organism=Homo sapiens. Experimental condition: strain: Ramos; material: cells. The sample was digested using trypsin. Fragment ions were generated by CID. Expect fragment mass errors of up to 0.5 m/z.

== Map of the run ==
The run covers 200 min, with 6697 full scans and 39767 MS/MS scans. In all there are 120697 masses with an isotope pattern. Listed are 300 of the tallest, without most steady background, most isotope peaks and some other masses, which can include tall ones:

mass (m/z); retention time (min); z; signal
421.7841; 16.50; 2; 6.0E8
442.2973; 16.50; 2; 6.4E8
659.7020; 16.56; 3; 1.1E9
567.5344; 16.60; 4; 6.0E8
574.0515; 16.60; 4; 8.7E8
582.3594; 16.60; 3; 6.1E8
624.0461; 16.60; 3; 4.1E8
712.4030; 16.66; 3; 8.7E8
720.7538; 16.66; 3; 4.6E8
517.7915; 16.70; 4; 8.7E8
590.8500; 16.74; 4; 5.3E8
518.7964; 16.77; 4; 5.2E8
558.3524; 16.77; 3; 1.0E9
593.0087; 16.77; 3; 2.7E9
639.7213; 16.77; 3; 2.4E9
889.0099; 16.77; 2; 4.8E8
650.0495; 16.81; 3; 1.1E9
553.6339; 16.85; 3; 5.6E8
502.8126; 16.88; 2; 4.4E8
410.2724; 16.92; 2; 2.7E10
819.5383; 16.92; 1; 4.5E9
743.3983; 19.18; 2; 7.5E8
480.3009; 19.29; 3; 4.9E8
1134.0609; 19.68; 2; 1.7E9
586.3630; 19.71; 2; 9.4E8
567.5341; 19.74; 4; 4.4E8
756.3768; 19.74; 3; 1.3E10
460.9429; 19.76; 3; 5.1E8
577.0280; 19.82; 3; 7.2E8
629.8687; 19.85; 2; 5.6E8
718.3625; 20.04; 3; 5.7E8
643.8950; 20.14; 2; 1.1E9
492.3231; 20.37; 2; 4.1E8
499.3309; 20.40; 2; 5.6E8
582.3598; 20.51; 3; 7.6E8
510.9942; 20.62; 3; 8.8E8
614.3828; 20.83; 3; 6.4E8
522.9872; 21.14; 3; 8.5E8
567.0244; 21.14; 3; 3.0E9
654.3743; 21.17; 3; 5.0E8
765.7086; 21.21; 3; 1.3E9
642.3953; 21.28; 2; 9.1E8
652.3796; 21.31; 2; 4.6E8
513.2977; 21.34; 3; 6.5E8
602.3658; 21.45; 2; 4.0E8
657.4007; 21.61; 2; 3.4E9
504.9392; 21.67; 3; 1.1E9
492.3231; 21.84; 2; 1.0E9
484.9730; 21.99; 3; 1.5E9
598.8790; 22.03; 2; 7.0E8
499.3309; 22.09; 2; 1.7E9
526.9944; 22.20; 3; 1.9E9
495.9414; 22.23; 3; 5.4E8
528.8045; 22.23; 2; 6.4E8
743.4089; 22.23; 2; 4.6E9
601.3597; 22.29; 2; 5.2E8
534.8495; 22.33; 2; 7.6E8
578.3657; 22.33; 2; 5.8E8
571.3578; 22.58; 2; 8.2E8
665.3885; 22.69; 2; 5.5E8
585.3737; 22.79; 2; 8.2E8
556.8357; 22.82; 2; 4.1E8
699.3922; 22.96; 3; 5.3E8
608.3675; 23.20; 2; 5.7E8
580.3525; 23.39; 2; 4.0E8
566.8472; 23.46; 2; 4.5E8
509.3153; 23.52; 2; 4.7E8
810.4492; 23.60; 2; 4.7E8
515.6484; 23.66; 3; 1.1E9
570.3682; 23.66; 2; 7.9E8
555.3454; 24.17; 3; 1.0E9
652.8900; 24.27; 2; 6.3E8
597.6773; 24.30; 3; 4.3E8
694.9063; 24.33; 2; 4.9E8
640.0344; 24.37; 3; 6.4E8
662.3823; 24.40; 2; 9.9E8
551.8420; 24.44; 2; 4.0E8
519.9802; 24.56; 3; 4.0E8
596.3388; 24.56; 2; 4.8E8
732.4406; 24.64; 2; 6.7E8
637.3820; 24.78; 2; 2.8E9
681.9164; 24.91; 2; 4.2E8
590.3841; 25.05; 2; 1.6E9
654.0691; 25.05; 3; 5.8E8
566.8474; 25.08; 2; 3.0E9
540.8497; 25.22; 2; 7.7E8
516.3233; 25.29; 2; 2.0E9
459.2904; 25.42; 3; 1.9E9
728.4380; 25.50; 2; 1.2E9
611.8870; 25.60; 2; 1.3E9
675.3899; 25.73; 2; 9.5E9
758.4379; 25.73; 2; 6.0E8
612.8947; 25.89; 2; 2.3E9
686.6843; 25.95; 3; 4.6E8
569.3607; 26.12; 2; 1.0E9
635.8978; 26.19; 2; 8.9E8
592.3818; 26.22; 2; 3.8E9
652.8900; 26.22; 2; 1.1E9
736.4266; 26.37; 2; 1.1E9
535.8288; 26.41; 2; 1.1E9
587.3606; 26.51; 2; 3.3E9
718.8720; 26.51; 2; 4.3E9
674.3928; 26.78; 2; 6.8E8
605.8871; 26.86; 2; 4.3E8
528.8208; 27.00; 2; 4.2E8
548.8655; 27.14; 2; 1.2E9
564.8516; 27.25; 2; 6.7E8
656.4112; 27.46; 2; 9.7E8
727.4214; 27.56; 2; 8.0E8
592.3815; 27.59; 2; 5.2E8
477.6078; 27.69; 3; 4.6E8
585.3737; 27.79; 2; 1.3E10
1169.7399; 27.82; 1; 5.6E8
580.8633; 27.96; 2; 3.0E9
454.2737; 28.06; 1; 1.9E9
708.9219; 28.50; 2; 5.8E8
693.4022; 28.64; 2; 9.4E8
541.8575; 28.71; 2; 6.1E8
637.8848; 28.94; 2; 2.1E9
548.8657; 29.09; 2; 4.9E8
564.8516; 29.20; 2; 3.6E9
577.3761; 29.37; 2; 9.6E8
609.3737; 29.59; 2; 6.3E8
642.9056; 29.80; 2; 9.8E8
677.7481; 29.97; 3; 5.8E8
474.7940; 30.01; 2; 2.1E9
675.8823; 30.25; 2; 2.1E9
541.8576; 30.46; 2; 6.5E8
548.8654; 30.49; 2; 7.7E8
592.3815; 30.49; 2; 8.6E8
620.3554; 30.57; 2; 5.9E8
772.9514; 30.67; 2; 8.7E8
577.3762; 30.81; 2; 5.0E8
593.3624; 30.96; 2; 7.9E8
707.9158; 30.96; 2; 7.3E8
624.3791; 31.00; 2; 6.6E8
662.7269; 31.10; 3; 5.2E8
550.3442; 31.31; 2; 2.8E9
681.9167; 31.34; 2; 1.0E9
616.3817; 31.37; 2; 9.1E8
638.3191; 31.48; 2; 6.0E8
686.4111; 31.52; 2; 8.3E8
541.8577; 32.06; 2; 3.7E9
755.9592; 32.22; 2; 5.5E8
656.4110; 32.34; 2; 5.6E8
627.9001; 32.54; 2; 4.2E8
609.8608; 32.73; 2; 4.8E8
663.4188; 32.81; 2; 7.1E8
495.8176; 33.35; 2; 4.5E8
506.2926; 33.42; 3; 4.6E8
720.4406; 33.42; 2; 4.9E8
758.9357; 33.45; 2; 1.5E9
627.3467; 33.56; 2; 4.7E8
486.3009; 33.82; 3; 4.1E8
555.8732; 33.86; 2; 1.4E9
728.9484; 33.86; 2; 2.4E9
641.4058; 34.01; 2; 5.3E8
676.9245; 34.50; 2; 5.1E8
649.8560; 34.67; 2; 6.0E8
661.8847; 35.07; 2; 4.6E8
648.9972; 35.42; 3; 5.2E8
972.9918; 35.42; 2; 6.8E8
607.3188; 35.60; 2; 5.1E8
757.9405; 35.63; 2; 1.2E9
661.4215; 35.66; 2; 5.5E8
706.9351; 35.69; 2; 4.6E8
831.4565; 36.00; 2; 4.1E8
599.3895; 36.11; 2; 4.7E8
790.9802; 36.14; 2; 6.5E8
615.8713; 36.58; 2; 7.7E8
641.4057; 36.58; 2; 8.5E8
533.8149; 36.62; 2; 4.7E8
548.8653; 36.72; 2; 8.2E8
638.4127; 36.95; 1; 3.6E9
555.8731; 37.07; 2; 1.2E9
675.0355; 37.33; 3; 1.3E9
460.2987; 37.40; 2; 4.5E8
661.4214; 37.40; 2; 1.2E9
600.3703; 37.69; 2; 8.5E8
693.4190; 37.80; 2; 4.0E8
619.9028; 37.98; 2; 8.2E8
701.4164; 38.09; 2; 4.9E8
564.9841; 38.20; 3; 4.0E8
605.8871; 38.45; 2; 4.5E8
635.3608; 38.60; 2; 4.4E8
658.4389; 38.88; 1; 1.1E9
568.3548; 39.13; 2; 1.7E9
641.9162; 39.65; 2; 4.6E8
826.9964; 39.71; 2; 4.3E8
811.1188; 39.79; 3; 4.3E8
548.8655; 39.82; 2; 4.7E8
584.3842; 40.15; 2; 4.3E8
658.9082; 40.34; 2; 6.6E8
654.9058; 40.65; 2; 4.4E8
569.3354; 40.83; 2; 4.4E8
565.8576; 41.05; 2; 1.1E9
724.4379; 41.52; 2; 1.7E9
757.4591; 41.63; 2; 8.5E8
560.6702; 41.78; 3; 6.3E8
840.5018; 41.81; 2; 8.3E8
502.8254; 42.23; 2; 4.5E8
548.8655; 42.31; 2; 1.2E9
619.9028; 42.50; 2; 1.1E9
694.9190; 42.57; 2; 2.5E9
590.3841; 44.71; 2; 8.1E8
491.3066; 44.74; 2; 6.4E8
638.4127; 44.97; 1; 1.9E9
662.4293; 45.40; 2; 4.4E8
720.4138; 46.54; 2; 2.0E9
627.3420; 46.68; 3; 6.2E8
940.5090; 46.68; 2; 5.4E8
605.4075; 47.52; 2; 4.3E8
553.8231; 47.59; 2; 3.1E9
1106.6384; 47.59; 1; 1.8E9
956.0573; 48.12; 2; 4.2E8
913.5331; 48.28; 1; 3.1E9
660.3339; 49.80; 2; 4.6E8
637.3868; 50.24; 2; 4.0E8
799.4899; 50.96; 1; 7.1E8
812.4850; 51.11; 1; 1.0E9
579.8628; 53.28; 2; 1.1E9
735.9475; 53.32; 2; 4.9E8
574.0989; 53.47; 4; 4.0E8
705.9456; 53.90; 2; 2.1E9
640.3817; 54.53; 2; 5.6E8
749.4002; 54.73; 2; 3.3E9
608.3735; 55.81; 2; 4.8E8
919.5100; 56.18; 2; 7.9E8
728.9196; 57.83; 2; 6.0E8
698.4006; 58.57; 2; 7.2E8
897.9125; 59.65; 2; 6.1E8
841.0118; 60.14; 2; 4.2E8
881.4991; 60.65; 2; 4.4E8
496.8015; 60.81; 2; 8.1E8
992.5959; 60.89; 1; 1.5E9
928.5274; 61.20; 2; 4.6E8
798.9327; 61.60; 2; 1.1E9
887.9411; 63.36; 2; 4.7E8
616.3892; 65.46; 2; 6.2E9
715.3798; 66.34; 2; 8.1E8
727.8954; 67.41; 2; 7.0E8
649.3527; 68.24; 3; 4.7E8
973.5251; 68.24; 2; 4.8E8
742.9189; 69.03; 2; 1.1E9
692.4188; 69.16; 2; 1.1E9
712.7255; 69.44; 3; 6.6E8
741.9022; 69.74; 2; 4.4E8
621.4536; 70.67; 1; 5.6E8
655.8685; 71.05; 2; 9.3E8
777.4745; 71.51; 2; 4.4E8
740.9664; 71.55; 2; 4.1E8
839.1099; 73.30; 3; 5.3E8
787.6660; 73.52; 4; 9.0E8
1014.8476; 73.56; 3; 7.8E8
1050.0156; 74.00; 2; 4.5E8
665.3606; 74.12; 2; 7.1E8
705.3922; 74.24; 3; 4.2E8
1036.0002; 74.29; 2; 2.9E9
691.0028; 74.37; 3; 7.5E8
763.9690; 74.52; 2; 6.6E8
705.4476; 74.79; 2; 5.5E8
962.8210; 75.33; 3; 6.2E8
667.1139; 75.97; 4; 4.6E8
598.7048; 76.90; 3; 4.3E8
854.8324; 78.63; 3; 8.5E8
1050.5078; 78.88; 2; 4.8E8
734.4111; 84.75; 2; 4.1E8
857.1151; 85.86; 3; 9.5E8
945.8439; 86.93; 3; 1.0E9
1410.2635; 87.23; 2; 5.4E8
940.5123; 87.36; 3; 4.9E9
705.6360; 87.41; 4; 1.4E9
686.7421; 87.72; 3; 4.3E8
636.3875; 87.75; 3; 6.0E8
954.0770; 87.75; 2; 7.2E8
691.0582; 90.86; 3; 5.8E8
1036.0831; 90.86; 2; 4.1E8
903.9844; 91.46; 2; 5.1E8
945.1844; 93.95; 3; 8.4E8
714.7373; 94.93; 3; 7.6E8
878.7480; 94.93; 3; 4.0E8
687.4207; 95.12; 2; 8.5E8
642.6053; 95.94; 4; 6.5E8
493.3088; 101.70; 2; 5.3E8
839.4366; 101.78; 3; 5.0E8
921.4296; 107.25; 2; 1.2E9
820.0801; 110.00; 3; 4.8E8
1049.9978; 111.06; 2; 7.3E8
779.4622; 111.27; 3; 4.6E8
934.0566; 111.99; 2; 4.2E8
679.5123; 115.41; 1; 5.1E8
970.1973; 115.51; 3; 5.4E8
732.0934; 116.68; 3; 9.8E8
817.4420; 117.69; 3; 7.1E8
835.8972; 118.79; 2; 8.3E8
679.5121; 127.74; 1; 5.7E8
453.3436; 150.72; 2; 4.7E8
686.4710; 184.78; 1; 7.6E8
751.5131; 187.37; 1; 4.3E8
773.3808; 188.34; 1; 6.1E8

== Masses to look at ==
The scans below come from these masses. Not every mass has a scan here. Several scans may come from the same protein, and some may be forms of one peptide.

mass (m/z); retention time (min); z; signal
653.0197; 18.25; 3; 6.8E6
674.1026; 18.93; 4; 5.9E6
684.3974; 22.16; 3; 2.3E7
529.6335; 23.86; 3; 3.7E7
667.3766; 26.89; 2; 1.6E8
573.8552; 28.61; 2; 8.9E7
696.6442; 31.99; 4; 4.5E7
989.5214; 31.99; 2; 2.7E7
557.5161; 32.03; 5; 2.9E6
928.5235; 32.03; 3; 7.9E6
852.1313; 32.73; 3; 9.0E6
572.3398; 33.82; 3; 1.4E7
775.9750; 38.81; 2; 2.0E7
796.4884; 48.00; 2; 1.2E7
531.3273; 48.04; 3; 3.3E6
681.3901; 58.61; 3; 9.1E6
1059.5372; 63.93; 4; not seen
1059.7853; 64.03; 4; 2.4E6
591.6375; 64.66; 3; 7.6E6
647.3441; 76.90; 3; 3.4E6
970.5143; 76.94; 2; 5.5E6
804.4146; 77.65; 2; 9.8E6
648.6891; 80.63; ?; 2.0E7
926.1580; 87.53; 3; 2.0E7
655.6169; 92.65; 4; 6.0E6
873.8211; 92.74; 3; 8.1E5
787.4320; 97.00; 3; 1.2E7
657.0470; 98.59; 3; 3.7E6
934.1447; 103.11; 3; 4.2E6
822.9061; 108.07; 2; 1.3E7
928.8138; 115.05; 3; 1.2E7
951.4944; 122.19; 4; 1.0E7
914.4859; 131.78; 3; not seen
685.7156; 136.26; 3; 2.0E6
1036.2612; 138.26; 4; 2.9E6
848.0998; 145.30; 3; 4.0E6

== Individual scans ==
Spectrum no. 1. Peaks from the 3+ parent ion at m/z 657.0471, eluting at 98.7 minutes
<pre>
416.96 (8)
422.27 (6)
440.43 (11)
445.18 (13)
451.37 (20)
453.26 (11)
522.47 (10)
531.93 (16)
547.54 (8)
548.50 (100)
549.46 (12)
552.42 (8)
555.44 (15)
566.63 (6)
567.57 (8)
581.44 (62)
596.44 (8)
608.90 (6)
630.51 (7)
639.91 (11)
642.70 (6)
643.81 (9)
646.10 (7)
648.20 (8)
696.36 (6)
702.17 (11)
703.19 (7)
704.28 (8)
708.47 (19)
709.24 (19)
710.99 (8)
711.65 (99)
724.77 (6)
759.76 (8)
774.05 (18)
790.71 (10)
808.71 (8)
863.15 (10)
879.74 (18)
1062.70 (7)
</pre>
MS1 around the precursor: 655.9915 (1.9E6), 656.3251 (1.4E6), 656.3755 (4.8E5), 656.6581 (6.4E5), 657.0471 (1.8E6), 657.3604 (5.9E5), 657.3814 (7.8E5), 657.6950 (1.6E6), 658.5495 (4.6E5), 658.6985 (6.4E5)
Fragment matches: 451.37 (y1+ +K(tmtpro)), 548.50 (y2+ +P), 808.71 (y4+ +FL), 1062.70 (b7+), 531.93 (b7++), 581.44 (b8++ +V), 711.65 (b10++ +FL), 646.10 (b9-H2O++), 549.46 (y2+ iso1)
ID: (tmtpro)-VNNSIDDVFLPK(tmtpro), 0.90
From: Isoform 5 of Protein FAM193A (FAM193A, P78312-5) (or a close relative)

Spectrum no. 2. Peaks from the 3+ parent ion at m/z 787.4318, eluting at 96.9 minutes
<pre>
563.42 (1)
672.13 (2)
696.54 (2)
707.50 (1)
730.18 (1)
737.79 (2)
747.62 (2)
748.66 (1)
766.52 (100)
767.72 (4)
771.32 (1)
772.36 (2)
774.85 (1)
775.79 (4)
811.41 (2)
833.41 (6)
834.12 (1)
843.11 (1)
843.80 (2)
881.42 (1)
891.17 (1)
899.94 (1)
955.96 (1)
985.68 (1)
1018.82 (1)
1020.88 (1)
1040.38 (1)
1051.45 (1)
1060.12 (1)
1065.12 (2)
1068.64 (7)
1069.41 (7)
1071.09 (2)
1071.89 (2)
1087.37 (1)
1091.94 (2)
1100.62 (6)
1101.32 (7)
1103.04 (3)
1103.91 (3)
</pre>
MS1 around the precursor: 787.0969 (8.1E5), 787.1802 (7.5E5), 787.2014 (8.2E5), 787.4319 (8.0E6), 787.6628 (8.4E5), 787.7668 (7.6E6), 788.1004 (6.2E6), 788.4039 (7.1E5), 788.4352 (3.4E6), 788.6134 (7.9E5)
Fragment matches: 775.79 (y11++), 833.41 (y12++ +D), 811.41 (b4+), 1100.62 (y10-NH3+), 766.52 (y11-H2O++)
ID: (tmtpro)-M(ox)EDDK(tmtpro)VAEAAIQIFR, 0.98
From: Sister chromatid cohesion protein PDS5 homolog A (PDS5A, Q29RF7)

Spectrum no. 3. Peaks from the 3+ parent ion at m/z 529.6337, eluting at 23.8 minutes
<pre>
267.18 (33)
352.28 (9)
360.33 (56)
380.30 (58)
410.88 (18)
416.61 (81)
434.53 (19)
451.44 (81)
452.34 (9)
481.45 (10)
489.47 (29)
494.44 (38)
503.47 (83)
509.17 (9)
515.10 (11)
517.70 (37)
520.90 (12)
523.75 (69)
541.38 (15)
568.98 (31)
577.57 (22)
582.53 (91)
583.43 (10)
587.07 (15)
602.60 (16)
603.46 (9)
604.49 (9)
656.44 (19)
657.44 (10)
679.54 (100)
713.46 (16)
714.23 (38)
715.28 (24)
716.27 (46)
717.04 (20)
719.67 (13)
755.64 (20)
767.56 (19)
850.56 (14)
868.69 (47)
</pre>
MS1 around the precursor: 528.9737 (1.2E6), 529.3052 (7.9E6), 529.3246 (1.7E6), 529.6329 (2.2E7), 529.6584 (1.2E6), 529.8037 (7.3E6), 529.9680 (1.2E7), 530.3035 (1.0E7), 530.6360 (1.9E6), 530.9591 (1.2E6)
Fragment matches: 451.44 (y1+ +K(tmtpro)), 582.53 (y2+ +M), 719.67 (y3+ +H), 360.33 (y3++), 410.88 (y4++ +T), 520.90 (y6++ +GY), 577.57 (y7++ +I), 604.49 (b3+ +(tmtpro)-EIG), 767.56 (b4+ +Y), 868.69 (b5+ +T), 503.47 (b6++ +H), 568.98 (b7++ +M), 850.56 (b5-H2O+), 494.44 (b6-H2O++), 523.75 (p-H2O+++), 452.34 (y1+ iso1), 583.43 (y2+ iso1)
ID: (tmtpro)-EIGYTHMK(tmtpro), 0.99
From: Replication factor C subunit 2 (RFC2, P35250)

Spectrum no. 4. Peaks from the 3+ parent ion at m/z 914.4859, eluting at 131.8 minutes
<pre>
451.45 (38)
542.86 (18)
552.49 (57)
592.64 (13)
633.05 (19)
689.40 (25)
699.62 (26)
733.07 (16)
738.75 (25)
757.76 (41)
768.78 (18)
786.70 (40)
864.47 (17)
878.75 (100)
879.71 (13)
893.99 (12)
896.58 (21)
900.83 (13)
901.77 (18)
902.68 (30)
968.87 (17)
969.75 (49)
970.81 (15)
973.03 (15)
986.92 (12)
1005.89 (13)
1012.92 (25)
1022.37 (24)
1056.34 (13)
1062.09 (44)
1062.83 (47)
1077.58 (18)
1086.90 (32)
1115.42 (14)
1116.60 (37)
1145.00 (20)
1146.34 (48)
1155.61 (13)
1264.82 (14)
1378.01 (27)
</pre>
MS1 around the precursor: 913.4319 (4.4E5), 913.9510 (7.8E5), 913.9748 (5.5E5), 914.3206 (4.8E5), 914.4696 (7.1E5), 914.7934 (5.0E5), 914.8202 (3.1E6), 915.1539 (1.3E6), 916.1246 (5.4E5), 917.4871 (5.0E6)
Fragment matches: 451.45 (y1+ +K(tmtpro)), 552.49 (y2+ +T), 699.62 (y3+ +F), 786.70 (y4+ +S), 1264.82 (b9+), 633.05 (b9++), 689.40 (b10++ +L), 733.07 (b11++ +S), 878.75 (b13++ +QY), 1022.37 (b16++ +SLS), 1146.34 (b18++ +FT), 1086.90 (b17-H2O++), 969.75 (b15-H2O++ or y6-NH3+)
ID: (tmtpro)-SAELSEDDLLSQYSLSFTK(tmtpro), 0.90
From: Exonuclease 1 (EXO1, Q9UQ84)

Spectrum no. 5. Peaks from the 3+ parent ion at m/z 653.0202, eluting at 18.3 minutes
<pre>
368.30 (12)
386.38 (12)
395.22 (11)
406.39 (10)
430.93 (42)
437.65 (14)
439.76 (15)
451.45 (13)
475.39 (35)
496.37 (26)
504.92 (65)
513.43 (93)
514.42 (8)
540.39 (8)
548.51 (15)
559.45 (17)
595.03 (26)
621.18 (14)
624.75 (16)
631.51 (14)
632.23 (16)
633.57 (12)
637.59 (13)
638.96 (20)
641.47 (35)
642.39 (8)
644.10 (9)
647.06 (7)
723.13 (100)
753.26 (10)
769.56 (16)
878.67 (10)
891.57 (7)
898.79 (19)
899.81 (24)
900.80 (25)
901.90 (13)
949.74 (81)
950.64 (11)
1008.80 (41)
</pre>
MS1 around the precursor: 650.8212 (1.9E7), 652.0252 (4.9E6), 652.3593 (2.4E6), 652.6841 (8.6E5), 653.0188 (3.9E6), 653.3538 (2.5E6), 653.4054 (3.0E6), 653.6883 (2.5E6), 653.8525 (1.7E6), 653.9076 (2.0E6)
Fragment matches: 513.43 (y5+), 641.47 (y6+ +Q), 769.56 (y7+ +Q), 1008.80 (y10+ +PAA), 504.92 (y10++), 540.39 (y11++ +A), 633.57 (b3+ +(tmtpro)-QLS), 878.67 (b6+ +SSA), 949.74 (b7+ +A), 475.39 (b7++), 559.45 (b9++ +PA), 595.03 (b10++ +A), 723.13 (b12++ +QQ), 647.06 (p-H2O+++), 514.42 (y5+ iso1), 642.39 (y6+ iso1), 950.64 (b7+ iso1)
ID: (tmtpro)-QLSSSAAPAAQQPPGSR, 0.90
From: Two pore channel protein 1 (TPCN1, Q9ULQ1)

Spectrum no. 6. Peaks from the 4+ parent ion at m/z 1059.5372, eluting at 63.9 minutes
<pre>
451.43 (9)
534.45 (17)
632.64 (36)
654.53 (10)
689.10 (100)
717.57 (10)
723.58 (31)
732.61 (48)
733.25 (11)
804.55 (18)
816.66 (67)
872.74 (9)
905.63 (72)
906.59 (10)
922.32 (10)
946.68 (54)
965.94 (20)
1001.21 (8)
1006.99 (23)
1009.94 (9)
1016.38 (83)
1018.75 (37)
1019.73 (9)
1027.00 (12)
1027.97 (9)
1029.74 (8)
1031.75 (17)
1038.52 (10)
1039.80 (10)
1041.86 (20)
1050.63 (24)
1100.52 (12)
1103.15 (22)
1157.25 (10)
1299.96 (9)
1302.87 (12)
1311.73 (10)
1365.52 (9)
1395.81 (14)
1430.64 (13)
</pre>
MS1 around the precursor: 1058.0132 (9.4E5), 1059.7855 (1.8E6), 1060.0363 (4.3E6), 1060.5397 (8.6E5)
Fragment matches: 717.57 (y6+), 804.55 (y7+ +S), 905.63 (y8+ +T), 1018.75 (y9+ +I), 1103.15 (y21++), 1302.87 (y25++), 1430.64 (y28++ +SPA), 534.45 (b7++), 632.64 (b9++ +PV), 689.10 (b10++ +I), 732.61 (b11++ +S), 816.66 (b13++ +PA), 922.32 (b15++ +PN), 965.94 (b16++ +S), 1016.38 (b17++ +T), 1100.52 (b19++ +PA), 1157.25 (b20++ +N), 1365.52 (b24++), 1050.63 (b7-NH3+), 1039.80 (a7+), 906.59 (y8+ iso1), 1019.73 (y9+ iso1)
ID: (tmtpro)-RPSFSSTPVISPAPNSTPANSNTNSNSSLITSQDAVER, 0.90
From: Protein strawberry notch homolog 1 (SBNO1, A3KN83)

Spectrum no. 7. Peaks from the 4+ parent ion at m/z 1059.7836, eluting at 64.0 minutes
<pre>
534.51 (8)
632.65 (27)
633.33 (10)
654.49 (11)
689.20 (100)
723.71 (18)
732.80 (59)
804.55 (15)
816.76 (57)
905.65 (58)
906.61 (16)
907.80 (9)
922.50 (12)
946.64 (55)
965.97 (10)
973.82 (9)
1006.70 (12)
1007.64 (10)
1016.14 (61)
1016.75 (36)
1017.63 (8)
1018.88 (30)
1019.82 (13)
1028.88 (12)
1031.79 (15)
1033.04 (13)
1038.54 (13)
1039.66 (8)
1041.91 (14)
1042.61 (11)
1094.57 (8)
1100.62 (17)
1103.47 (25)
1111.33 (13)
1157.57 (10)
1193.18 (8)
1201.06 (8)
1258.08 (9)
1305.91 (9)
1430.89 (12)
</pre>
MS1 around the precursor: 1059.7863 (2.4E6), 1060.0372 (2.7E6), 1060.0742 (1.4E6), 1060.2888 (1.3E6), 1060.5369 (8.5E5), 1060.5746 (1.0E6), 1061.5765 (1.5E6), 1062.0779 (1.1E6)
Fragment matches: 804.55 (y7+), 905.65 (y8+ +T), 1018.88 (y9+ +I), 1305.91 (y12+ +SSL), 1103.47 (y21++), 1430.89 (y28++), 534.51 (b7++), 632.65 (b9++ +PV), 689.20 (b10++ +I), 732.80 (b11++ +S), 816.76 (b13++ +PA), 1016.75 (b17++), 1100.62 (b19++ +PA), 906.61 (y8+ iso1), 1019.82 (y9+ iso1)
ID: (tmtpro)-RPSFSSTPVISPAPN(deam)STPANSNTNSNSSLITSQDAVER, 0.35 or (tmtpro)-RPSFSSTPVISPAPNSTPAN(deam)SNTNSNSSLITSQDAVER, 0.05
Same sequence; the site is what is uncertain.
From: Protein strawberry notch homolog 1 (SBNO1, A3KN83), if the peptide is right

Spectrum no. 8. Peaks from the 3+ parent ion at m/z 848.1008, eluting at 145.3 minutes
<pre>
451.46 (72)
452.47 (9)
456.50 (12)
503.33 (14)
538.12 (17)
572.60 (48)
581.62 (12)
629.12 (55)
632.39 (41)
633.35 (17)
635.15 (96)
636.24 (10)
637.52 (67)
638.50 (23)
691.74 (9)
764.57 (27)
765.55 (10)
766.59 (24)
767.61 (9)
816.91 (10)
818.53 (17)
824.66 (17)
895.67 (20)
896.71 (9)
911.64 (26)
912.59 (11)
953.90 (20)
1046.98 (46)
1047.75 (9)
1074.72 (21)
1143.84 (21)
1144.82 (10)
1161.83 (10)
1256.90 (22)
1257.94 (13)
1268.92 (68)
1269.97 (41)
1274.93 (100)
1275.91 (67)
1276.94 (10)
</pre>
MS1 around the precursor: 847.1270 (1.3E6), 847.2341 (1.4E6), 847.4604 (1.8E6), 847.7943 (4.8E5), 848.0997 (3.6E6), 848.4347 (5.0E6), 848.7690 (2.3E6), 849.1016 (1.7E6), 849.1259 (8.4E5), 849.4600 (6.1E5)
Fragment matches: 451.46 (y1+ +K(tmtpro)), 637.52 (y2+ +W), 766.59 (y3+ +E), 895.67 (y4+ +E), 1268.92 (y7+ +PEF), 635.15 (y7++), 691.74 (y8++ +L), 816.91 (y10++ +YS), 764.57 (b4+), 911.64 (b5+ +F), 456.50 (b5++), 1074.72 (b6+ +Y), 538.12 (b6++), 1161.83 (b7+ +S), 581.62 (b7++), 1274.93 (b8+ +L), 824.66 (b11++ +PEF), 953.90 (b13++ +EE), 1046.98 (b14++ +W), 572.60 (b7-H2O++), 629.12 (b8-H2O++), 452.47 (y1+ iso1), 638.50 (y2+ iso1), 765.55 (b4+ iso1), 767.61 (y3+ iso1), 896.71 (y4+ iso1), 912.59 (b5+ iso1), 1269.97 (y7+ iso1), 1275.91 (b8+ iso1)
ID: (tmtpro)-QEMAFYSLPEFEEWK(tmtpro), 0.99
From: DNA topoisomerase 2-alpha (TOP2A, P11388)

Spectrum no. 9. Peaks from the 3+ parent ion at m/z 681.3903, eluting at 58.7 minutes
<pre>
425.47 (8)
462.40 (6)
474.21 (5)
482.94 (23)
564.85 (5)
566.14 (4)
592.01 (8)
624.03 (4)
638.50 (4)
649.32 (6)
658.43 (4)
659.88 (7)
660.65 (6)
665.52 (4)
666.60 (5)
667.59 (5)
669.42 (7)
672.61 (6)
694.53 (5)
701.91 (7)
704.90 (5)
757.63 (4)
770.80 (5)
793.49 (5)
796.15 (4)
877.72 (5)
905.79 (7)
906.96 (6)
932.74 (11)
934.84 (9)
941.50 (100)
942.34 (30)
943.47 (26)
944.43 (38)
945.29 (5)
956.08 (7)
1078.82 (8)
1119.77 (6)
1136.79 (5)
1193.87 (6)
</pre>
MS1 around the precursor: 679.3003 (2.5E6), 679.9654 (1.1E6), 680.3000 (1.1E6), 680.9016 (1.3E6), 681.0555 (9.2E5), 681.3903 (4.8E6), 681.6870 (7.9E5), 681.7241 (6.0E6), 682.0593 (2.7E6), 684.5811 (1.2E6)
Fragment matches: 425.47 (y4++), 1136.79 (y7+ +GDD), 796.15 (y11++), 694.53 (b3+ +(tmtpro)-FNQ), 1078.82 (b7+), 1193.87 (b8+ +D), 934.84 (b11++ +EK(tmtpro)L)
ID: (tmtpro)-FNQVLGDDEK(tmtpro)LR, 0.99
From: Sister chromatid cohesion protein PDS5 homolog A (PDS5A, Q29RF7)

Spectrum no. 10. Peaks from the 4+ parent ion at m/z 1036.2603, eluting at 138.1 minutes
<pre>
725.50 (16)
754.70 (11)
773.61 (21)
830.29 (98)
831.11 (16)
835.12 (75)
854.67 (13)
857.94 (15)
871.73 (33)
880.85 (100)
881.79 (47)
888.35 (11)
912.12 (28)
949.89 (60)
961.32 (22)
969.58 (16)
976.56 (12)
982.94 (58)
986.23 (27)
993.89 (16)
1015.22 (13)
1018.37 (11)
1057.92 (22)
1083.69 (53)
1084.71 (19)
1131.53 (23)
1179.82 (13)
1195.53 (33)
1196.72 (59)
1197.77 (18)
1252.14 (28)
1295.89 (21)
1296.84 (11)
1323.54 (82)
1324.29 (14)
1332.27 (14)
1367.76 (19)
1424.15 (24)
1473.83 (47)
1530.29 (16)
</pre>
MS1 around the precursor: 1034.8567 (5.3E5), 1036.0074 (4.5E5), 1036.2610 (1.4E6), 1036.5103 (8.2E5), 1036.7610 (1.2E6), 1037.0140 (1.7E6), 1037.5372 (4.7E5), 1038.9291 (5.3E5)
Fragment matches: 725.50 (y5+), 854.67 (y6+ +E), 969.58 (y7+ +D), 1083.69 (y8+ +N), 1196.72 (y9+ +I), 1295.89 (y10+ +V), 1131.53 (b16++), 1195.53 (b17++ +Q), 1252.14 (b18++ +L), 1332.27 (b19++ +C(cam)), 1367.76 (b20++ +A), 1473.83 (b22++ +LV), 1530.29 (b23++ +I), 1323.54 (b19-H2O++), 1084.71 (y8+ iso1), 1197.77 (y9+ iso1), 1296.84 (y10+ iso1)
ID: (tmtpro)-LAQ(deam)EPC(cam)YHEIITPEQFQLC(cam)ALVINDEC(cam)YQVR, 0.70 or (tmtpro)-LAQEPC(cam)YHEIITPEQ(deam)FQLC(cam)ALVINDEC(cam)YQVR, 0.10
Same sequence; the site is what is uncertain.
From: Sister chromatid cohesion protein PDS5 homolog A (PDS5A, Q29RF7), if the peptide is right

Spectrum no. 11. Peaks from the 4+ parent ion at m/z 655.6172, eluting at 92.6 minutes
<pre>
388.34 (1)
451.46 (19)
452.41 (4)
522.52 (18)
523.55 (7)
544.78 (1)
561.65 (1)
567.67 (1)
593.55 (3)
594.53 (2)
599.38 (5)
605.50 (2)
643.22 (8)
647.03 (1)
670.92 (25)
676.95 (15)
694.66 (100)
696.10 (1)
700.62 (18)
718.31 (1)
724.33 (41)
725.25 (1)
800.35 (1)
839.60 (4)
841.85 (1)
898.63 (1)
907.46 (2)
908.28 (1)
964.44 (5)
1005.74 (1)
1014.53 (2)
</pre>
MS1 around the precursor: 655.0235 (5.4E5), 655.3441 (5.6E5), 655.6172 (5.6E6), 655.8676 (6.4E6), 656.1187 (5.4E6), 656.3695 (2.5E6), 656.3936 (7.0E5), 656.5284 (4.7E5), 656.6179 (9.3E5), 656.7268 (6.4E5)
Fragment matches: 451.46 (y1+ +K(tmtpro)), 522.52 (y2+ +A), 593.55 (y3+ +A), 694.66 (y4+ +T), 907.46 (b16++), 452.41 (y1+ iso1), 523.55 (y2+ iso1)
ID: SHDPEEAIRHDVIVTIITAAK(tmtpro), 0.85
From: Sister chromatid cohesion protein PDS5 homolog A (PDS5A, Q29RF7)

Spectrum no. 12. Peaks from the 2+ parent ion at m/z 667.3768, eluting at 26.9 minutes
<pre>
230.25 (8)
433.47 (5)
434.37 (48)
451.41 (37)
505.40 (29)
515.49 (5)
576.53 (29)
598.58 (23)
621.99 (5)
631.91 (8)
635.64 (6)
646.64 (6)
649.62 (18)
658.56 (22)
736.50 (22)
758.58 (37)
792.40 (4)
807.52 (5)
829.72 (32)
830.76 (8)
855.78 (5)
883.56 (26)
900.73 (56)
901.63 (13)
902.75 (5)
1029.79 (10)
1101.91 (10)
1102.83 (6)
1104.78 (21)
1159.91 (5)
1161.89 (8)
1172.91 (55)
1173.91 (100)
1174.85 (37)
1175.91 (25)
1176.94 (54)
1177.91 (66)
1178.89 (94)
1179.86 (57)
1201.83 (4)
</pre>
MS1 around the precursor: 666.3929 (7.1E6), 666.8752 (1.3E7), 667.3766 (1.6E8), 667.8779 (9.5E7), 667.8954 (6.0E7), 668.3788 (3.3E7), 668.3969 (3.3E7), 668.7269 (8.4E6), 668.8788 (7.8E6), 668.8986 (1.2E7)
Fragment matches: 451.41 (y1+ +K(tmtpro)), 598.58 (y2+ +M(ox)), 635.64 (b4+), 736.50 (b5+ +T), 883.56 (b6+ +M(ox)), 434.37 (y1-NH3+), 658.56 (p-H2O++)
ID: (tmtpro)-GAAMTM(ox)K(tmtpro), 0.65
From: Isoform 5 of Protein FAM193A (FAM193A, P78312-5), if the peptide is right

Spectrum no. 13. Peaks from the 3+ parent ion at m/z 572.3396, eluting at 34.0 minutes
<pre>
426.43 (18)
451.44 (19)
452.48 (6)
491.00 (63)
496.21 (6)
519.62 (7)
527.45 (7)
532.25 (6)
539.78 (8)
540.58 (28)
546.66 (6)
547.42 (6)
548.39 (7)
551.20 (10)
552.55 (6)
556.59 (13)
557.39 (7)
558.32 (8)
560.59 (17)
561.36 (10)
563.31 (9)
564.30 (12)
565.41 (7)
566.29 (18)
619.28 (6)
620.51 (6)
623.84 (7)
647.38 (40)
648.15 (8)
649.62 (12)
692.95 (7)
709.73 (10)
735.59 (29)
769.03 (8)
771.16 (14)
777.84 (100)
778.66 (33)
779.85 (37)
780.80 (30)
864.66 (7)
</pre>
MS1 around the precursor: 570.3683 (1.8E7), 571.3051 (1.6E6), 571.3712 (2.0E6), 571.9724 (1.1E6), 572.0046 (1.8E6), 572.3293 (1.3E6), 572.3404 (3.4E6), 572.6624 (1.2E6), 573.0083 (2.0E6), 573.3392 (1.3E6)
Fragment matches: 426.43 (y4++), 491.00 (y5++ +E), 548.39 (y6++ +D), 649.62 (y8++ +TT), 735.59 (b4+), 864.66 (b5+ +E), 771.16 (b8++ +MIK(tmtpro))
ID: (tmtpro)-ITTDEMIK(tmtpro)R, 0.95
From: Sister chromatid cohesion protein PDS5 homolog A (PDS5A, Q29RF7)

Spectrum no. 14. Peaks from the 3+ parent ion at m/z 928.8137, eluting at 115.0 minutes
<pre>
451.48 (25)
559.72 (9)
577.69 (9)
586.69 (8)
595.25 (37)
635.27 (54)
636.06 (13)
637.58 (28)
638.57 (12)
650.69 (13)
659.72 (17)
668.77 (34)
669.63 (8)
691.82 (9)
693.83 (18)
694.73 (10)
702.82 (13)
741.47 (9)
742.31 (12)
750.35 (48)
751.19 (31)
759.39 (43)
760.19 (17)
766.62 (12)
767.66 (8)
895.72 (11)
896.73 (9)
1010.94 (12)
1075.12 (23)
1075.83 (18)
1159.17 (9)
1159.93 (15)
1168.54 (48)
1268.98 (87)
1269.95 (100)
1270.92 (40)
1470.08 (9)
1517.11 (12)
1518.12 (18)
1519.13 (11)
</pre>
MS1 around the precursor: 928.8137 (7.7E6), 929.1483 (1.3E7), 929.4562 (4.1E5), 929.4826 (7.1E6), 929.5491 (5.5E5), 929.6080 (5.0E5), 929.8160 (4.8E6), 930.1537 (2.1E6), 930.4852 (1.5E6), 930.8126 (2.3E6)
Against scan 8, this peptide measures about 242.14 Da heavier. Shared peaks include scan 8's y1+, y2+, y3+, y4+, y7+, y7++ and y8++. Shifted by that mass, divided by the ion's charge: scan 8's b5++ to 577.69 (b7++ here), b7++ to 702.82 (b9++ here), b8+ to 1517.11 (b10+ here).
Fragment matches: 451.48 (y1+ +K(tmtpro)), 637.58 (y2+ +W), 766.62 (y3+ +E), 895.72 (y4+ +E), 586.69 (y6++ +EF), 1268.98 (y7+ +P), 635.27 (y7++), 691.82 (y8++ +L), 577.69 (b7++), 702.82 (b9++ +YS), 1517.11 (b10+ +L), 759.39 (b10++), 693.83 (b9-H2O++), 750.35 (b10-H2O++), 638.57 (y2+ iso1)
ID: NK(tmtpro)QEMAFYSLPEFEEWK(tmtpro), 0.99
From: DNA topoisomerase 2-alpha (TOP2A, P11388)

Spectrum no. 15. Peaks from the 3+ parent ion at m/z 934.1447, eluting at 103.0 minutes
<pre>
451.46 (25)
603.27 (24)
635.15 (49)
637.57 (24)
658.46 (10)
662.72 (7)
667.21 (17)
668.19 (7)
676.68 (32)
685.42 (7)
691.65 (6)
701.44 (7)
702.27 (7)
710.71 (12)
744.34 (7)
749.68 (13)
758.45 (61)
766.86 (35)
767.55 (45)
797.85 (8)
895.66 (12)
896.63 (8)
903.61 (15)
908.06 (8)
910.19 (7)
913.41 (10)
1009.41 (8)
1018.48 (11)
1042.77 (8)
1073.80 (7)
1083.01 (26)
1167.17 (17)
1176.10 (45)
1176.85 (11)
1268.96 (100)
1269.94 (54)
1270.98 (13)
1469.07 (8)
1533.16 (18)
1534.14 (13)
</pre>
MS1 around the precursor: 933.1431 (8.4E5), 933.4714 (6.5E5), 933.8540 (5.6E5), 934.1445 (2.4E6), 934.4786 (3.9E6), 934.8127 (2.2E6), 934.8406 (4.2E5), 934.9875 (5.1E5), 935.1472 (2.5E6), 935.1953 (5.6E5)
Against scan 14, the neutral mass is about 15.99 Da heavier. The peaks in common include that scan's y1+, y2+, y4+, y7+, y7++ and y8++. Moved by the same mass, divided by the ion's charge: scan 14's b9++ to 710.71, b10+ to 1533.16.
Fragment matches: 451.46 (y1+ +K(tmtpro)), 637.57 (y2+ +W), 895.66 (y4+ +EE), 1042.77 (y5+ +F), 1268.96 (y7+ +PE), 635.15 (y7++), 691.65 (y8++ +L), 1469.07 (y9+ +S), 667.21 (b8++), 710.71 (b9++ +S), 1533.16 (b10+ +L), 1018.48 (b14++), 1083.01 (b15++ +E), 749.68 (y3-NH3+), 701.44 (b9-H2O++), 1009.41 (b14-H2O++), 1073.80 (b15-H2O++), 766.86 (y3+ or b10++), 896.63 (y4+ iso1), 1269.94 (y7+ iso1), 1534.14 (b10+ iso1)
ID: NK(tmtpro)QEM(ox)AFYSLPEFEEWK(tmtpro), 0.99
From: DNA topoisomerase 2-alpha (TOP2A, P11388)

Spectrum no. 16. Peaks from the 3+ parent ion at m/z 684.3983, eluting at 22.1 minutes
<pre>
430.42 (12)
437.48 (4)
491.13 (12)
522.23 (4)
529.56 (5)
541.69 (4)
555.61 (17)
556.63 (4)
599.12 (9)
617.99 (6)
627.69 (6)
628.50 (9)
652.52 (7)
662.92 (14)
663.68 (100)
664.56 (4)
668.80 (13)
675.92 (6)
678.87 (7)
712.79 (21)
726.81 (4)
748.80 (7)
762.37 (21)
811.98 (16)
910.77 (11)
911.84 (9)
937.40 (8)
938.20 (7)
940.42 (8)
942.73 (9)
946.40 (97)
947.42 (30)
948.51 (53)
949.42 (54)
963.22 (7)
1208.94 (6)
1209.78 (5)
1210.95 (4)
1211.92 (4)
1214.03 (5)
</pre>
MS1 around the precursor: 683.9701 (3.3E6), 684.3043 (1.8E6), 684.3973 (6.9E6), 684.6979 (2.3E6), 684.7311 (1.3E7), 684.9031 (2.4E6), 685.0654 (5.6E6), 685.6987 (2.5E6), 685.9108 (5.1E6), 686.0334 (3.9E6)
Fragment matches: 430.42 (y4+), 529.56 (y5+ +V), 628.50 (y6+ +V), 942.73 (y10+), 491.13 (b3++ +(tmtpro)-K(tmtpro)NE), 555.61 (b4++ +E), 599.12 (b5++ +S), 627.69 (b6++ +G), 662.92 (b7++ +A), 712.79 (b8++ +V), 762.37 (b9++ +V), 678.87 (p-H2O+++)
ID: (tmtpro)-K(tmtpro)NEESGAVVVPGTR, 0.99
From: Exonuclease 1 (EXO1, Q9UQ84)

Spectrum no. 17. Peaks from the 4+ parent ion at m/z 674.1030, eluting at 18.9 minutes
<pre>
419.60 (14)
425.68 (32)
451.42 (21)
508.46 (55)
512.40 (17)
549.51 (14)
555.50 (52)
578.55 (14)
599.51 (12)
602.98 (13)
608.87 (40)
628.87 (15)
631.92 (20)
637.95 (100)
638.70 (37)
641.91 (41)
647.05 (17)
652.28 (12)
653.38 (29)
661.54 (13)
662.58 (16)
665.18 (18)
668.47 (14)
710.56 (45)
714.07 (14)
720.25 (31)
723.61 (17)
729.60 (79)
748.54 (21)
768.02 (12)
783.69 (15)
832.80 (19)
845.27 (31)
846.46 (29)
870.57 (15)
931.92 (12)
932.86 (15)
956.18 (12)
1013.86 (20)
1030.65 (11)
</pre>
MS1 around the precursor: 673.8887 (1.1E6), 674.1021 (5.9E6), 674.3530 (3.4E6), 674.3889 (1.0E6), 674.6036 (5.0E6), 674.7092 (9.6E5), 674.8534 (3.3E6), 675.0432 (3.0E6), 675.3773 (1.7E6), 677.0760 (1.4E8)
Fragment matches: 451.42 (y1+ +K(tmtpro)), 508.46 (y2+ +G), 668.47 (y3+ +C(cam)), 870.57 (y5+ +SD), 1030.65 (y6+ +C(cam)), 710.56 (y9++ +PYE), 714.07 (y13+++), 555.50 (b2+ +(tmtpro)-IH), 768.02 (b8++), 832.80 (b9++ +E), 608.87 (b10+++ +C(cam)), 956.18 (b11++ +S), 1013.86 (b12++ +D), 729.60 (b13+++ +C(cam)), 637.95 (b11+++ or b6++)
ID: (tmtpro)-IHTGEK(tmtpro)PYEC(cam)SDC(cam)GK(tmtpro), 0.99
From: Zinc finger protein 3 (ZNF3, P17036) (or a close relative)

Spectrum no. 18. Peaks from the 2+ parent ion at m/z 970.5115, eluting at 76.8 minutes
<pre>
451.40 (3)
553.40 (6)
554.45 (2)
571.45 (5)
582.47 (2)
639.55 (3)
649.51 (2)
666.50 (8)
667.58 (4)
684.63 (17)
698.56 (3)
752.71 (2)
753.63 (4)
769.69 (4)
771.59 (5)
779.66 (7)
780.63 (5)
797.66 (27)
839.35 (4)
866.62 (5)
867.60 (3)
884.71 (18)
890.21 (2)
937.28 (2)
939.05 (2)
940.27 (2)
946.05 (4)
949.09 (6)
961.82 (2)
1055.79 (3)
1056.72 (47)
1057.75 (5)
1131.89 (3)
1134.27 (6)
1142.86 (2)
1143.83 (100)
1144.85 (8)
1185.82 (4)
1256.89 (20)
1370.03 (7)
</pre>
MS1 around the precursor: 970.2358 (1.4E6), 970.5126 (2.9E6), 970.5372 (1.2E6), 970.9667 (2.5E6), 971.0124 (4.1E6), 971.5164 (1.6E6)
Fragment matches: 451.40 (y1+ +K(tmtpro)), 698.56 (y3+ +SC(cam)), 1056.72 (y6+ +PTC(cam)), 1143.83 (y7+ +S), 1256.89 (y8+ +I), 1370.03 (y9+ +L), 571.45 (b5+), 684.63 (b6+ +L), 797.66 (b7+ +I), 884.71 (b8+ +S), 553.40 (b5-H2O+), 666.50 (b6-H2O+), 779.66 (b7-H2O+), 866.62 (b8-H2O+), 769.69 (a7+), 961.82 (p-H2O++), 1057.75 (y6+ iso1), 1144.85 (y7+ iso1)
ID: SQLELLISPTC(cam)SC(cam)K(tmtpro), 0.90
From: Sister chromatid cohesion protein PDS5 homolog A (PDS5A, Q29RF7)

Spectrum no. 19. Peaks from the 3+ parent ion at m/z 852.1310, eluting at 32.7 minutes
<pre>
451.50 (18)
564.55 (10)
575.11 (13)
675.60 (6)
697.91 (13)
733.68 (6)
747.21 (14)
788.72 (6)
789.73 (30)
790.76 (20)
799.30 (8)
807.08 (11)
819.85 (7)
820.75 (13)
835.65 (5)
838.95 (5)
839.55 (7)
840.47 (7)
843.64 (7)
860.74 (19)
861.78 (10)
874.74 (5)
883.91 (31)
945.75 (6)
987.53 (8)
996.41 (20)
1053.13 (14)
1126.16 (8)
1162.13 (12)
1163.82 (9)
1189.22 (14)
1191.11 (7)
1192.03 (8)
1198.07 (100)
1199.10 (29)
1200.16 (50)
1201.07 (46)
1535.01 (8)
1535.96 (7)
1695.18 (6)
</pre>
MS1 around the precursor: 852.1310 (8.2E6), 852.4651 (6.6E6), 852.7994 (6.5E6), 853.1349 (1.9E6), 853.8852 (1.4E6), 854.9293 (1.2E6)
Fragment matches: 451.50 (y1+ +K(tmtpro)), 564.55 (y2+ +L), 789.73 (y4+ +PQ), 860.74 (y5+ +A), 575.11 (b7++), 747.21 (b11++), 1695.18 (b13+ +SD), 883.91 (b14++ +A), 996.41 (b16++ +PQ), 675.60 (y3-NH3+), 843.64 (y5-NH3+), 874.74 (b14-H2O++), 861.78 (y5+ iso1)
ID: (tmtpro)-NYSPRPESGTVSDAPQLK(tmtpro), 0.99
From: Exonuclease 1 (EXO1, Q9UQ84)

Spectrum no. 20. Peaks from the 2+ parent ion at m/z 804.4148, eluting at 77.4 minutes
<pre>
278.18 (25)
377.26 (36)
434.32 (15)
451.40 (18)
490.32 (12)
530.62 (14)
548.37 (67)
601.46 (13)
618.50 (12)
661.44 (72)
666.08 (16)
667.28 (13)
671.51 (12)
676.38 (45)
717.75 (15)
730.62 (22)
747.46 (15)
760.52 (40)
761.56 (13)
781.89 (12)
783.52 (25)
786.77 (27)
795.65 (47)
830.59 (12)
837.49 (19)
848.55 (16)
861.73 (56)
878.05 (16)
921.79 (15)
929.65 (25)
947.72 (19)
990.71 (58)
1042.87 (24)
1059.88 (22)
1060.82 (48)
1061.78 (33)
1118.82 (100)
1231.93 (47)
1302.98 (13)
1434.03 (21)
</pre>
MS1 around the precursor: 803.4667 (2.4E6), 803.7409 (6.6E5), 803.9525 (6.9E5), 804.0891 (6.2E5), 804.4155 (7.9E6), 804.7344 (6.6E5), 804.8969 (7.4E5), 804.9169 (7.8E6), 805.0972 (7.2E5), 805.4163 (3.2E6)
Fragment matches: 676.38 (y6+), 747.46 (y7+ +A), 530.62 (b2+ +(tmtpro)-QP), 601.46 (b3+ +A), 730.62 (b4+ +E), 861.73 (b5+ +M), 1302.98 (b10+), 1434.03 (b11+ +M), 795.65 (p-H2O++)
ID: (tmtpro)-QPAEMAAELGMR, 0.98
From: Pleckstrin homology domain-containing family J member 1 (PLEKHJ1, Q9NW61)

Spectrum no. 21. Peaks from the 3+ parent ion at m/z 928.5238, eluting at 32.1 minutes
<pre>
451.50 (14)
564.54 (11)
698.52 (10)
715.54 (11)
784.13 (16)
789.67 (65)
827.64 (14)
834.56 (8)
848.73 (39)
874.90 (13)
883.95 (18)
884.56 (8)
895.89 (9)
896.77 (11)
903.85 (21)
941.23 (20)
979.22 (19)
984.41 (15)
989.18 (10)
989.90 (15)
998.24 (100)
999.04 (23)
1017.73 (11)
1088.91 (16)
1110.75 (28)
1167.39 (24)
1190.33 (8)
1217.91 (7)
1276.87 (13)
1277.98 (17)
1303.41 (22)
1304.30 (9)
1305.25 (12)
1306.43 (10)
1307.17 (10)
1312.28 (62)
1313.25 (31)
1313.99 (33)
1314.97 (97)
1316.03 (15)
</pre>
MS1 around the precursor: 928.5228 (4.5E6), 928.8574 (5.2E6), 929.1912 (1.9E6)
Fragment matches: 451.50 (y1+ +K(tmtpro)), 564.54 (y2+ +L), 789.67 (y4+ +PQ), 903.85 (y5+ +N), 1017.73 (y6+ +N), 1088.91 (y7+ +A), 1217.91 (y8+ +E), 979.22 (y12++), 698.52 (b3+ +(tmtpro)-TYE), 827.64 (b4+ +E), 884.56 (b5+ +G), 715.54 (b7++ +LK(tmtpro)), 784.13 (b8++ +H), 848.73 (b9++ +E), 941.23 (b11++ +AN), 998.24 (b12++ +N), 1110.75 (b14++ +PQ), 1167.39 (b15++ +L), 989.18 (b12-H2O++)
ID: (tmtpro)-TYEEGLK(tmtpro)HEANNPQLK(tmtpro), 0.99
From: Stress-induced-phosphoprotein 1 (STIP1, P31948)

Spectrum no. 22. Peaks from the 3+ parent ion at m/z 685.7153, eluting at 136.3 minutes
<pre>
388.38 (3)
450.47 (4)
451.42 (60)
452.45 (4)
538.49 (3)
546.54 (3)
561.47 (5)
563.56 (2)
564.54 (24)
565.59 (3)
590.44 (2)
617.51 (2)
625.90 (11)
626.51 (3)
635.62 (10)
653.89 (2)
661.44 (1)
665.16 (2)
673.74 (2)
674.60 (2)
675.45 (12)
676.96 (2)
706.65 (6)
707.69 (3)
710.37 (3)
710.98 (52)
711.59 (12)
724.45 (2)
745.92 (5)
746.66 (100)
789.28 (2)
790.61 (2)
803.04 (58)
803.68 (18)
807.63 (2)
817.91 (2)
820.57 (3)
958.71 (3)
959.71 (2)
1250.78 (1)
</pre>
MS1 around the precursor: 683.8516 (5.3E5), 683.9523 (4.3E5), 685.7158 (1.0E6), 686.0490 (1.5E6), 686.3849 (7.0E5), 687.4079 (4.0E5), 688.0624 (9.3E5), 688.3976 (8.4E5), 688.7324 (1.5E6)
Fragment matches: 451.42 (y1+ +K(tmtpro)), 564.54 (y2+ +L), 635.62 (y3+ +A), 706.65 (y4+ +A), 958.71 (b5+), 561.47 (b6++ +Y), 1250.78 (b7+ +E), 625.90 (b7++), 675.45 (b8++ +V), 710.98 (b9++ +A), 746.66 (b10++ +A), 803.04 (b11++ +L), 546.54 (y2-H2O+), 452.45 (y1+ iso1), 565.59 (y2+ iso1), 707.69 (y4+ iso1), 959.71 (b5+ iso1)
ID: (tmtpro)-DFYDIYEVAALK(tmtpro), 0.99
From: Two pore channel protein 1 (TPCN1, Q9ULQ1)

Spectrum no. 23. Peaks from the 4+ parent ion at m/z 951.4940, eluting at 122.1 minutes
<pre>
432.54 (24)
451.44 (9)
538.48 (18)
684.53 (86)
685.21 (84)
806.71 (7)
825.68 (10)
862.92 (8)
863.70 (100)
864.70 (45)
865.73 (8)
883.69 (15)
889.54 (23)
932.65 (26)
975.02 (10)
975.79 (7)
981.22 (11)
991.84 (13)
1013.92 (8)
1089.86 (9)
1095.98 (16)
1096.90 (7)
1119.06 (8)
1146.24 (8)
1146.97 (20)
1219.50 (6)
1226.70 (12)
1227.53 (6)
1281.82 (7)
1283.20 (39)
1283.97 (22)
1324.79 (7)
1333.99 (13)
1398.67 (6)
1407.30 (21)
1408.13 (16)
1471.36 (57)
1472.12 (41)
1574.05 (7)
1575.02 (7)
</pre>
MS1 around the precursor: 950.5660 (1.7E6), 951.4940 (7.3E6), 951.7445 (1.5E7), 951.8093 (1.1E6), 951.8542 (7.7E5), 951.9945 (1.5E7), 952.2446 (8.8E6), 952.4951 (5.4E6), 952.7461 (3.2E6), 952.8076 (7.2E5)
Fragment matches: 451.44 (y1+ +K(tmtpro)), 538.48 (y2+ +S), 863.70 (y5+ +PDL), 432.54 (y5++), 991.84 (y6+ +Q), 684.53 (b7++), 806.71 (b9++ +PF), 1095.98 (b14++), 1146.24 (b15++ +T), 864.70 (y5+ iso1)
ID: (tmtpro)-AGEMELK(tmtpro)PFNGEDYTC(cam)ITFQPDLSK(tmtpro), 0.90
From: DNA topoisomerase 2-alpha (TOP2A, P11388)

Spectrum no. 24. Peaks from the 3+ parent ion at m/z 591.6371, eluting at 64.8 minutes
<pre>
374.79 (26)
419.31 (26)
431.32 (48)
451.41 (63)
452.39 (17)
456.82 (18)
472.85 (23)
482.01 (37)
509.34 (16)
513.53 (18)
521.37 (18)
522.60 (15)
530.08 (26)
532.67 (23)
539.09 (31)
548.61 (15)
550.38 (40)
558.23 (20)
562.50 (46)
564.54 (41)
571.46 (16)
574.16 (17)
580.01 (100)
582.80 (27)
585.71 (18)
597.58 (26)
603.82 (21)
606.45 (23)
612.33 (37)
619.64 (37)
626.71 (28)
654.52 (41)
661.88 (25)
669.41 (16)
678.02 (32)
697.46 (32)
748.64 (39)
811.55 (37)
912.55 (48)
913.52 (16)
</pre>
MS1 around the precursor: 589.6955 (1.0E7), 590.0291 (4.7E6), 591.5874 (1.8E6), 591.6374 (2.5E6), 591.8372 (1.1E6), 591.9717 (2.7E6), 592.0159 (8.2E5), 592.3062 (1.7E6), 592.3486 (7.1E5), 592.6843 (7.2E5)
Fragment matches: 419.31 (y3+ +EDR), 550.38 (y4+ +M), 697.46 (y5+ +F), 811.55 (y6+ +N), 912.55 (y7+ +T), 456.82 (y7++), 513.53 (y8++ +L), 606.45 (y9++ +W), 562.50 (b2+ +K(tmtpro)E), 748.64 (b3+ +W), 374.79 (b3++), 431.32 (b4++ +L), 482.01 (b5++ +T), 539.09 (b6++ +N), 612.33 (b7++ +F), 678.02 (b8++ +M), 597.58 (y9-H2O++), 530.08 (b6-H2O++), 913.52 (y7+ iso1)
ID: K(tmtpro)EWLTNFMEDR, 0.90
From: DNA topoisomerase 2-alpha (TOP2A, P11388) (or a close relative)

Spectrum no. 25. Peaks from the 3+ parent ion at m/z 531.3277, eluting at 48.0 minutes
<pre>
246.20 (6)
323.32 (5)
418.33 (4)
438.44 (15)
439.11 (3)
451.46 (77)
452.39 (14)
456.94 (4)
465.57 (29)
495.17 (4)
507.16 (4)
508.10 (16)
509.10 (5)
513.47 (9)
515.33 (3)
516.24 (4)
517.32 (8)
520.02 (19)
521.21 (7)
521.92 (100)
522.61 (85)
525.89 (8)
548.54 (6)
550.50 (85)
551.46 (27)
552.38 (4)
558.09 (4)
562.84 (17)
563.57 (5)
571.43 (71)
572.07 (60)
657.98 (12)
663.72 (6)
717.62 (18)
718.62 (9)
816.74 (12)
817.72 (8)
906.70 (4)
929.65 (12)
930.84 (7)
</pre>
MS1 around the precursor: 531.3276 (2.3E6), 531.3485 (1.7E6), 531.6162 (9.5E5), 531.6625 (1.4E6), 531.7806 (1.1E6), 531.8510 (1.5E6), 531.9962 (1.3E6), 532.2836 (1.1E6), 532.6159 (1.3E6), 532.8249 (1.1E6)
Fragment matches: 451.46 (y1+ +K(tmtpro)), 550.50 (y2+ +V), 663.72 (y3+ +I), 438.44 (y5++ +PD), 418.33 (b1+ +(tmtpro)-L), 717.62 (b4+ +ANN), 929.65 (b6+ +PD), 465.57 (b6++), 521.92 (b7++ +I), 571.43 (b8++ +V), 452.39 (y1+ iso1), 551.46 (y2+ iso1), 718.62 (b4+ iso1), 930.84 (b6+ iso1)
ID: (tmtpro)-LANNPDIVK(tmtpro), 0.90 or (tmtpro)-LPGQDNLVK(tmtpro), 0.05
Another sequence also explains some of the peaks.
From: Exonuclease 1 (EXO1, Q9UQ84)

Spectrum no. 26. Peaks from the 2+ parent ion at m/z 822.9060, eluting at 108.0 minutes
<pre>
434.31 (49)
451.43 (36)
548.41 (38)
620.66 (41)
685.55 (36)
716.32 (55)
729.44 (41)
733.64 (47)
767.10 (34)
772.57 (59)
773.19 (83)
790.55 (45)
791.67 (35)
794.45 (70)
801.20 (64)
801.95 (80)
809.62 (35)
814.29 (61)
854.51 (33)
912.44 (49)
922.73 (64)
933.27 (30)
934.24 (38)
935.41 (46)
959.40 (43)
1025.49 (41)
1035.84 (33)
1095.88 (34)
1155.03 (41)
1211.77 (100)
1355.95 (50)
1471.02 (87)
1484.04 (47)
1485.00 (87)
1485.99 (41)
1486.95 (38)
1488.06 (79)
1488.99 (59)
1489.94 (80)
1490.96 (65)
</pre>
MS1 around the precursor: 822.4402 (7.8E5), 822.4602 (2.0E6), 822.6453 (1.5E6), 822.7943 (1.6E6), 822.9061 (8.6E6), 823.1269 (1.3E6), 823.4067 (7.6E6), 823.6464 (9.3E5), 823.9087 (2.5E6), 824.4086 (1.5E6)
Relative to scan 24, this peptide measures about 128.09 Da lighter. The peaks in common include scan 24's y7+. Shifted by that mass: scan 24's b2+ to 434.31 (b1+ here), b3+ to 620.66 (b2+ here).
Fragment matches: 912.44 (y7+), 1025.49 (y8+ +L), 1211.77 (y9+ +W), 434.31 (b1+ +(tmtpro)-E), 620.66 (b2+ +W), 733.64 (b3+ +L), 1095.88 (b6+ +TNF), 1355.95 (b8+ +ME), 1471.02 (b9+ +D), 814.29 (p-H2O++)
ID: (tmtpro)-EWLTNFMEDR, 0.99
From: DNA topoisomerase 2-alpha (TOP2A, P11388) (or a close relative)

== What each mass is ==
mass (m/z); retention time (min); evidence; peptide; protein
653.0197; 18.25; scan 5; (tmtpro)-QLSSSAAPAAQQPPGSR; TPCN1
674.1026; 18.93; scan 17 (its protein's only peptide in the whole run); (tmtpro)-IHTGEK(tmtpro)PYEC(cam)SDC(cam)GK(tmtpro); ZNF3 (or a close relative) (rests on one peptide)
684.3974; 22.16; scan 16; (tmtpro)-K(tmtpro)NEESGAVVVPGTR; EXO1
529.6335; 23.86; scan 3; (tmtpro)-EIGYTHMK(tmtpro); RFC2
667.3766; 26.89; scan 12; (tmtpro)-GAAMTM(ox)K(tmtpro) (uncertain); FAM193A, if the peptide is right
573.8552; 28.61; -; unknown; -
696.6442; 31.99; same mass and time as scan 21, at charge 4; (tmtpro)-TYEEGLK(tmtpro)HEANNPQLK(tmtpro); STIP1
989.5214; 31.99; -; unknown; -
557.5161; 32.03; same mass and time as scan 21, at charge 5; (tmtpro)-TYEEGLK(tmtpro)HEANNPQLK(tmtpro); STIP1
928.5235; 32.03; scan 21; (tmtpro)-TYEEGLK(tmtpro)HEANNPQLK(tmtpro); STIP1
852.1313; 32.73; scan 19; (tmtpro)-NYSPRPESGTVSDAPQLK(tmtpro); EXO1
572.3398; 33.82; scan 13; (tmtpro)-ITTDEMIK(tmtpro)R; PDS5A
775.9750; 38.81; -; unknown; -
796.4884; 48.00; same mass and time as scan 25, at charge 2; (tmtpro)-LANNPDIVK(tmtpro); EXO1
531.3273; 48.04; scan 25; (tmtpro)-LANNPDIVK(tmtpro); EXO1
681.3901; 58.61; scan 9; (tmtpro)-FNQVLGDDEK(tmtpro)LR; PDS5A
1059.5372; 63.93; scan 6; (tmtpro)-RPSFSSTPVISPAPNSTPANSNTNSNSSLITSQDAVER; SBNO1
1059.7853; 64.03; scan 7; (tmtpro)-RPSFSSTPVISPAPN(deam)STPANSNTNSNSSLITSQDAVER (only a guess); SBNO1, if the peptide is right
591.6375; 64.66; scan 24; K(tmtpro)EWLTNFMEDR; TOP2A (or a close relative)
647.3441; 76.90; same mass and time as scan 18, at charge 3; SQLELLISPTC(cam)SC(cam)K(tmtpro); PDS5A
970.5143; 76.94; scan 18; SQLELLISPTC(cam)SC(cam)K(tmtpro); PDS5A
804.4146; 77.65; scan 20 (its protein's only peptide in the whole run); (tmtpro)-QPAEMAAELGMR; PLEKHJ1 (rests on one peptide)
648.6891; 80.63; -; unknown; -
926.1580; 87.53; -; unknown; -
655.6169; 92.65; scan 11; SHDPEEAIRHDVIVTIITAAK(tmtpro); PDS5A
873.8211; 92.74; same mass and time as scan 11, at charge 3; SHDPEEAIRHDVIVTIITAAK(tmtpro); PDS5A
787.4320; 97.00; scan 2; (tmtpro)-M(ox)EDDK(tmtpro)VAEAAIQIFR; PDS5A
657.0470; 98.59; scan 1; (tmtpro)-VNNSIDDVFLPK(tmtpro); FAM193A (or a close relative)
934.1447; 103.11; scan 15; NK(tmtpro)QEM(ox)AFYSLPEFEEWK(tmtpro); TOP2A
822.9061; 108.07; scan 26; (tmtpro)-EWLTNFMEDR; TOP2A (or a close relative)
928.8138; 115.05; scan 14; NK(tmtpro)QEMAFYSLPEFEEWK(tmtpro); TOP2A
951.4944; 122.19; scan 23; (tmtpro)-AGEMELK(tmtpro)PFNGEDYTC(cam)ITFQPDLSK(tmtpro); TOP2A
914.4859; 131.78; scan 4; (tmtpro)-SAELSEDDLLSQYSLSFTK(tmtpro); EXO1
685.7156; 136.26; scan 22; (tmtpro)-DFYDIYEVAALK(tmtpro); TPCN1
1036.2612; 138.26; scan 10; (tmtpro)-LAQ(deam)EPC(cam)YHEIITPEQFQLC(cam)ALVINDEC(cam)YQVR (uncertain); PDS5A, if the peptide is right
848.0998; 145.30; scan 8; (tmtpro)-QEMAFYSLPEFEEWK(tmtpro); TOP2A

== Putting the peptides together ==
- Scans 2, 9, 11, 13 and 18: 5 peptides of Sister chromatid cohesion protein PDS5 homolog A (PDS5A, Q29RF7). These scans cover residues 36-44, 369-389, 559-584 and 689-703 of its 1337 residues. Scan 10 may belong here too.
- Scans 4, 16, 19 and 25: 4 peptides of Exonuclease 1 (EXO1, Q9UQ84). These scans cover residues 244-252, 374-391, 422-440 and 490-503 of its 846 residues.
- Scans 5 and 22: 2 peptides of Two pore channel protein 1 (TPCN1, Q9ULQ1). These scans cover residues 398-409 and 793-809 of its 816 residues.
- Scans 8, 14, 15, 23, 24 and 26: 5 peptides of DNA topoisomerase 2-alpha (TOP2A, P11388). These scans cover residues 201-225, 583-599 and 662-672 of its 1531 residues. 2 of the peptides could also come from a close relative.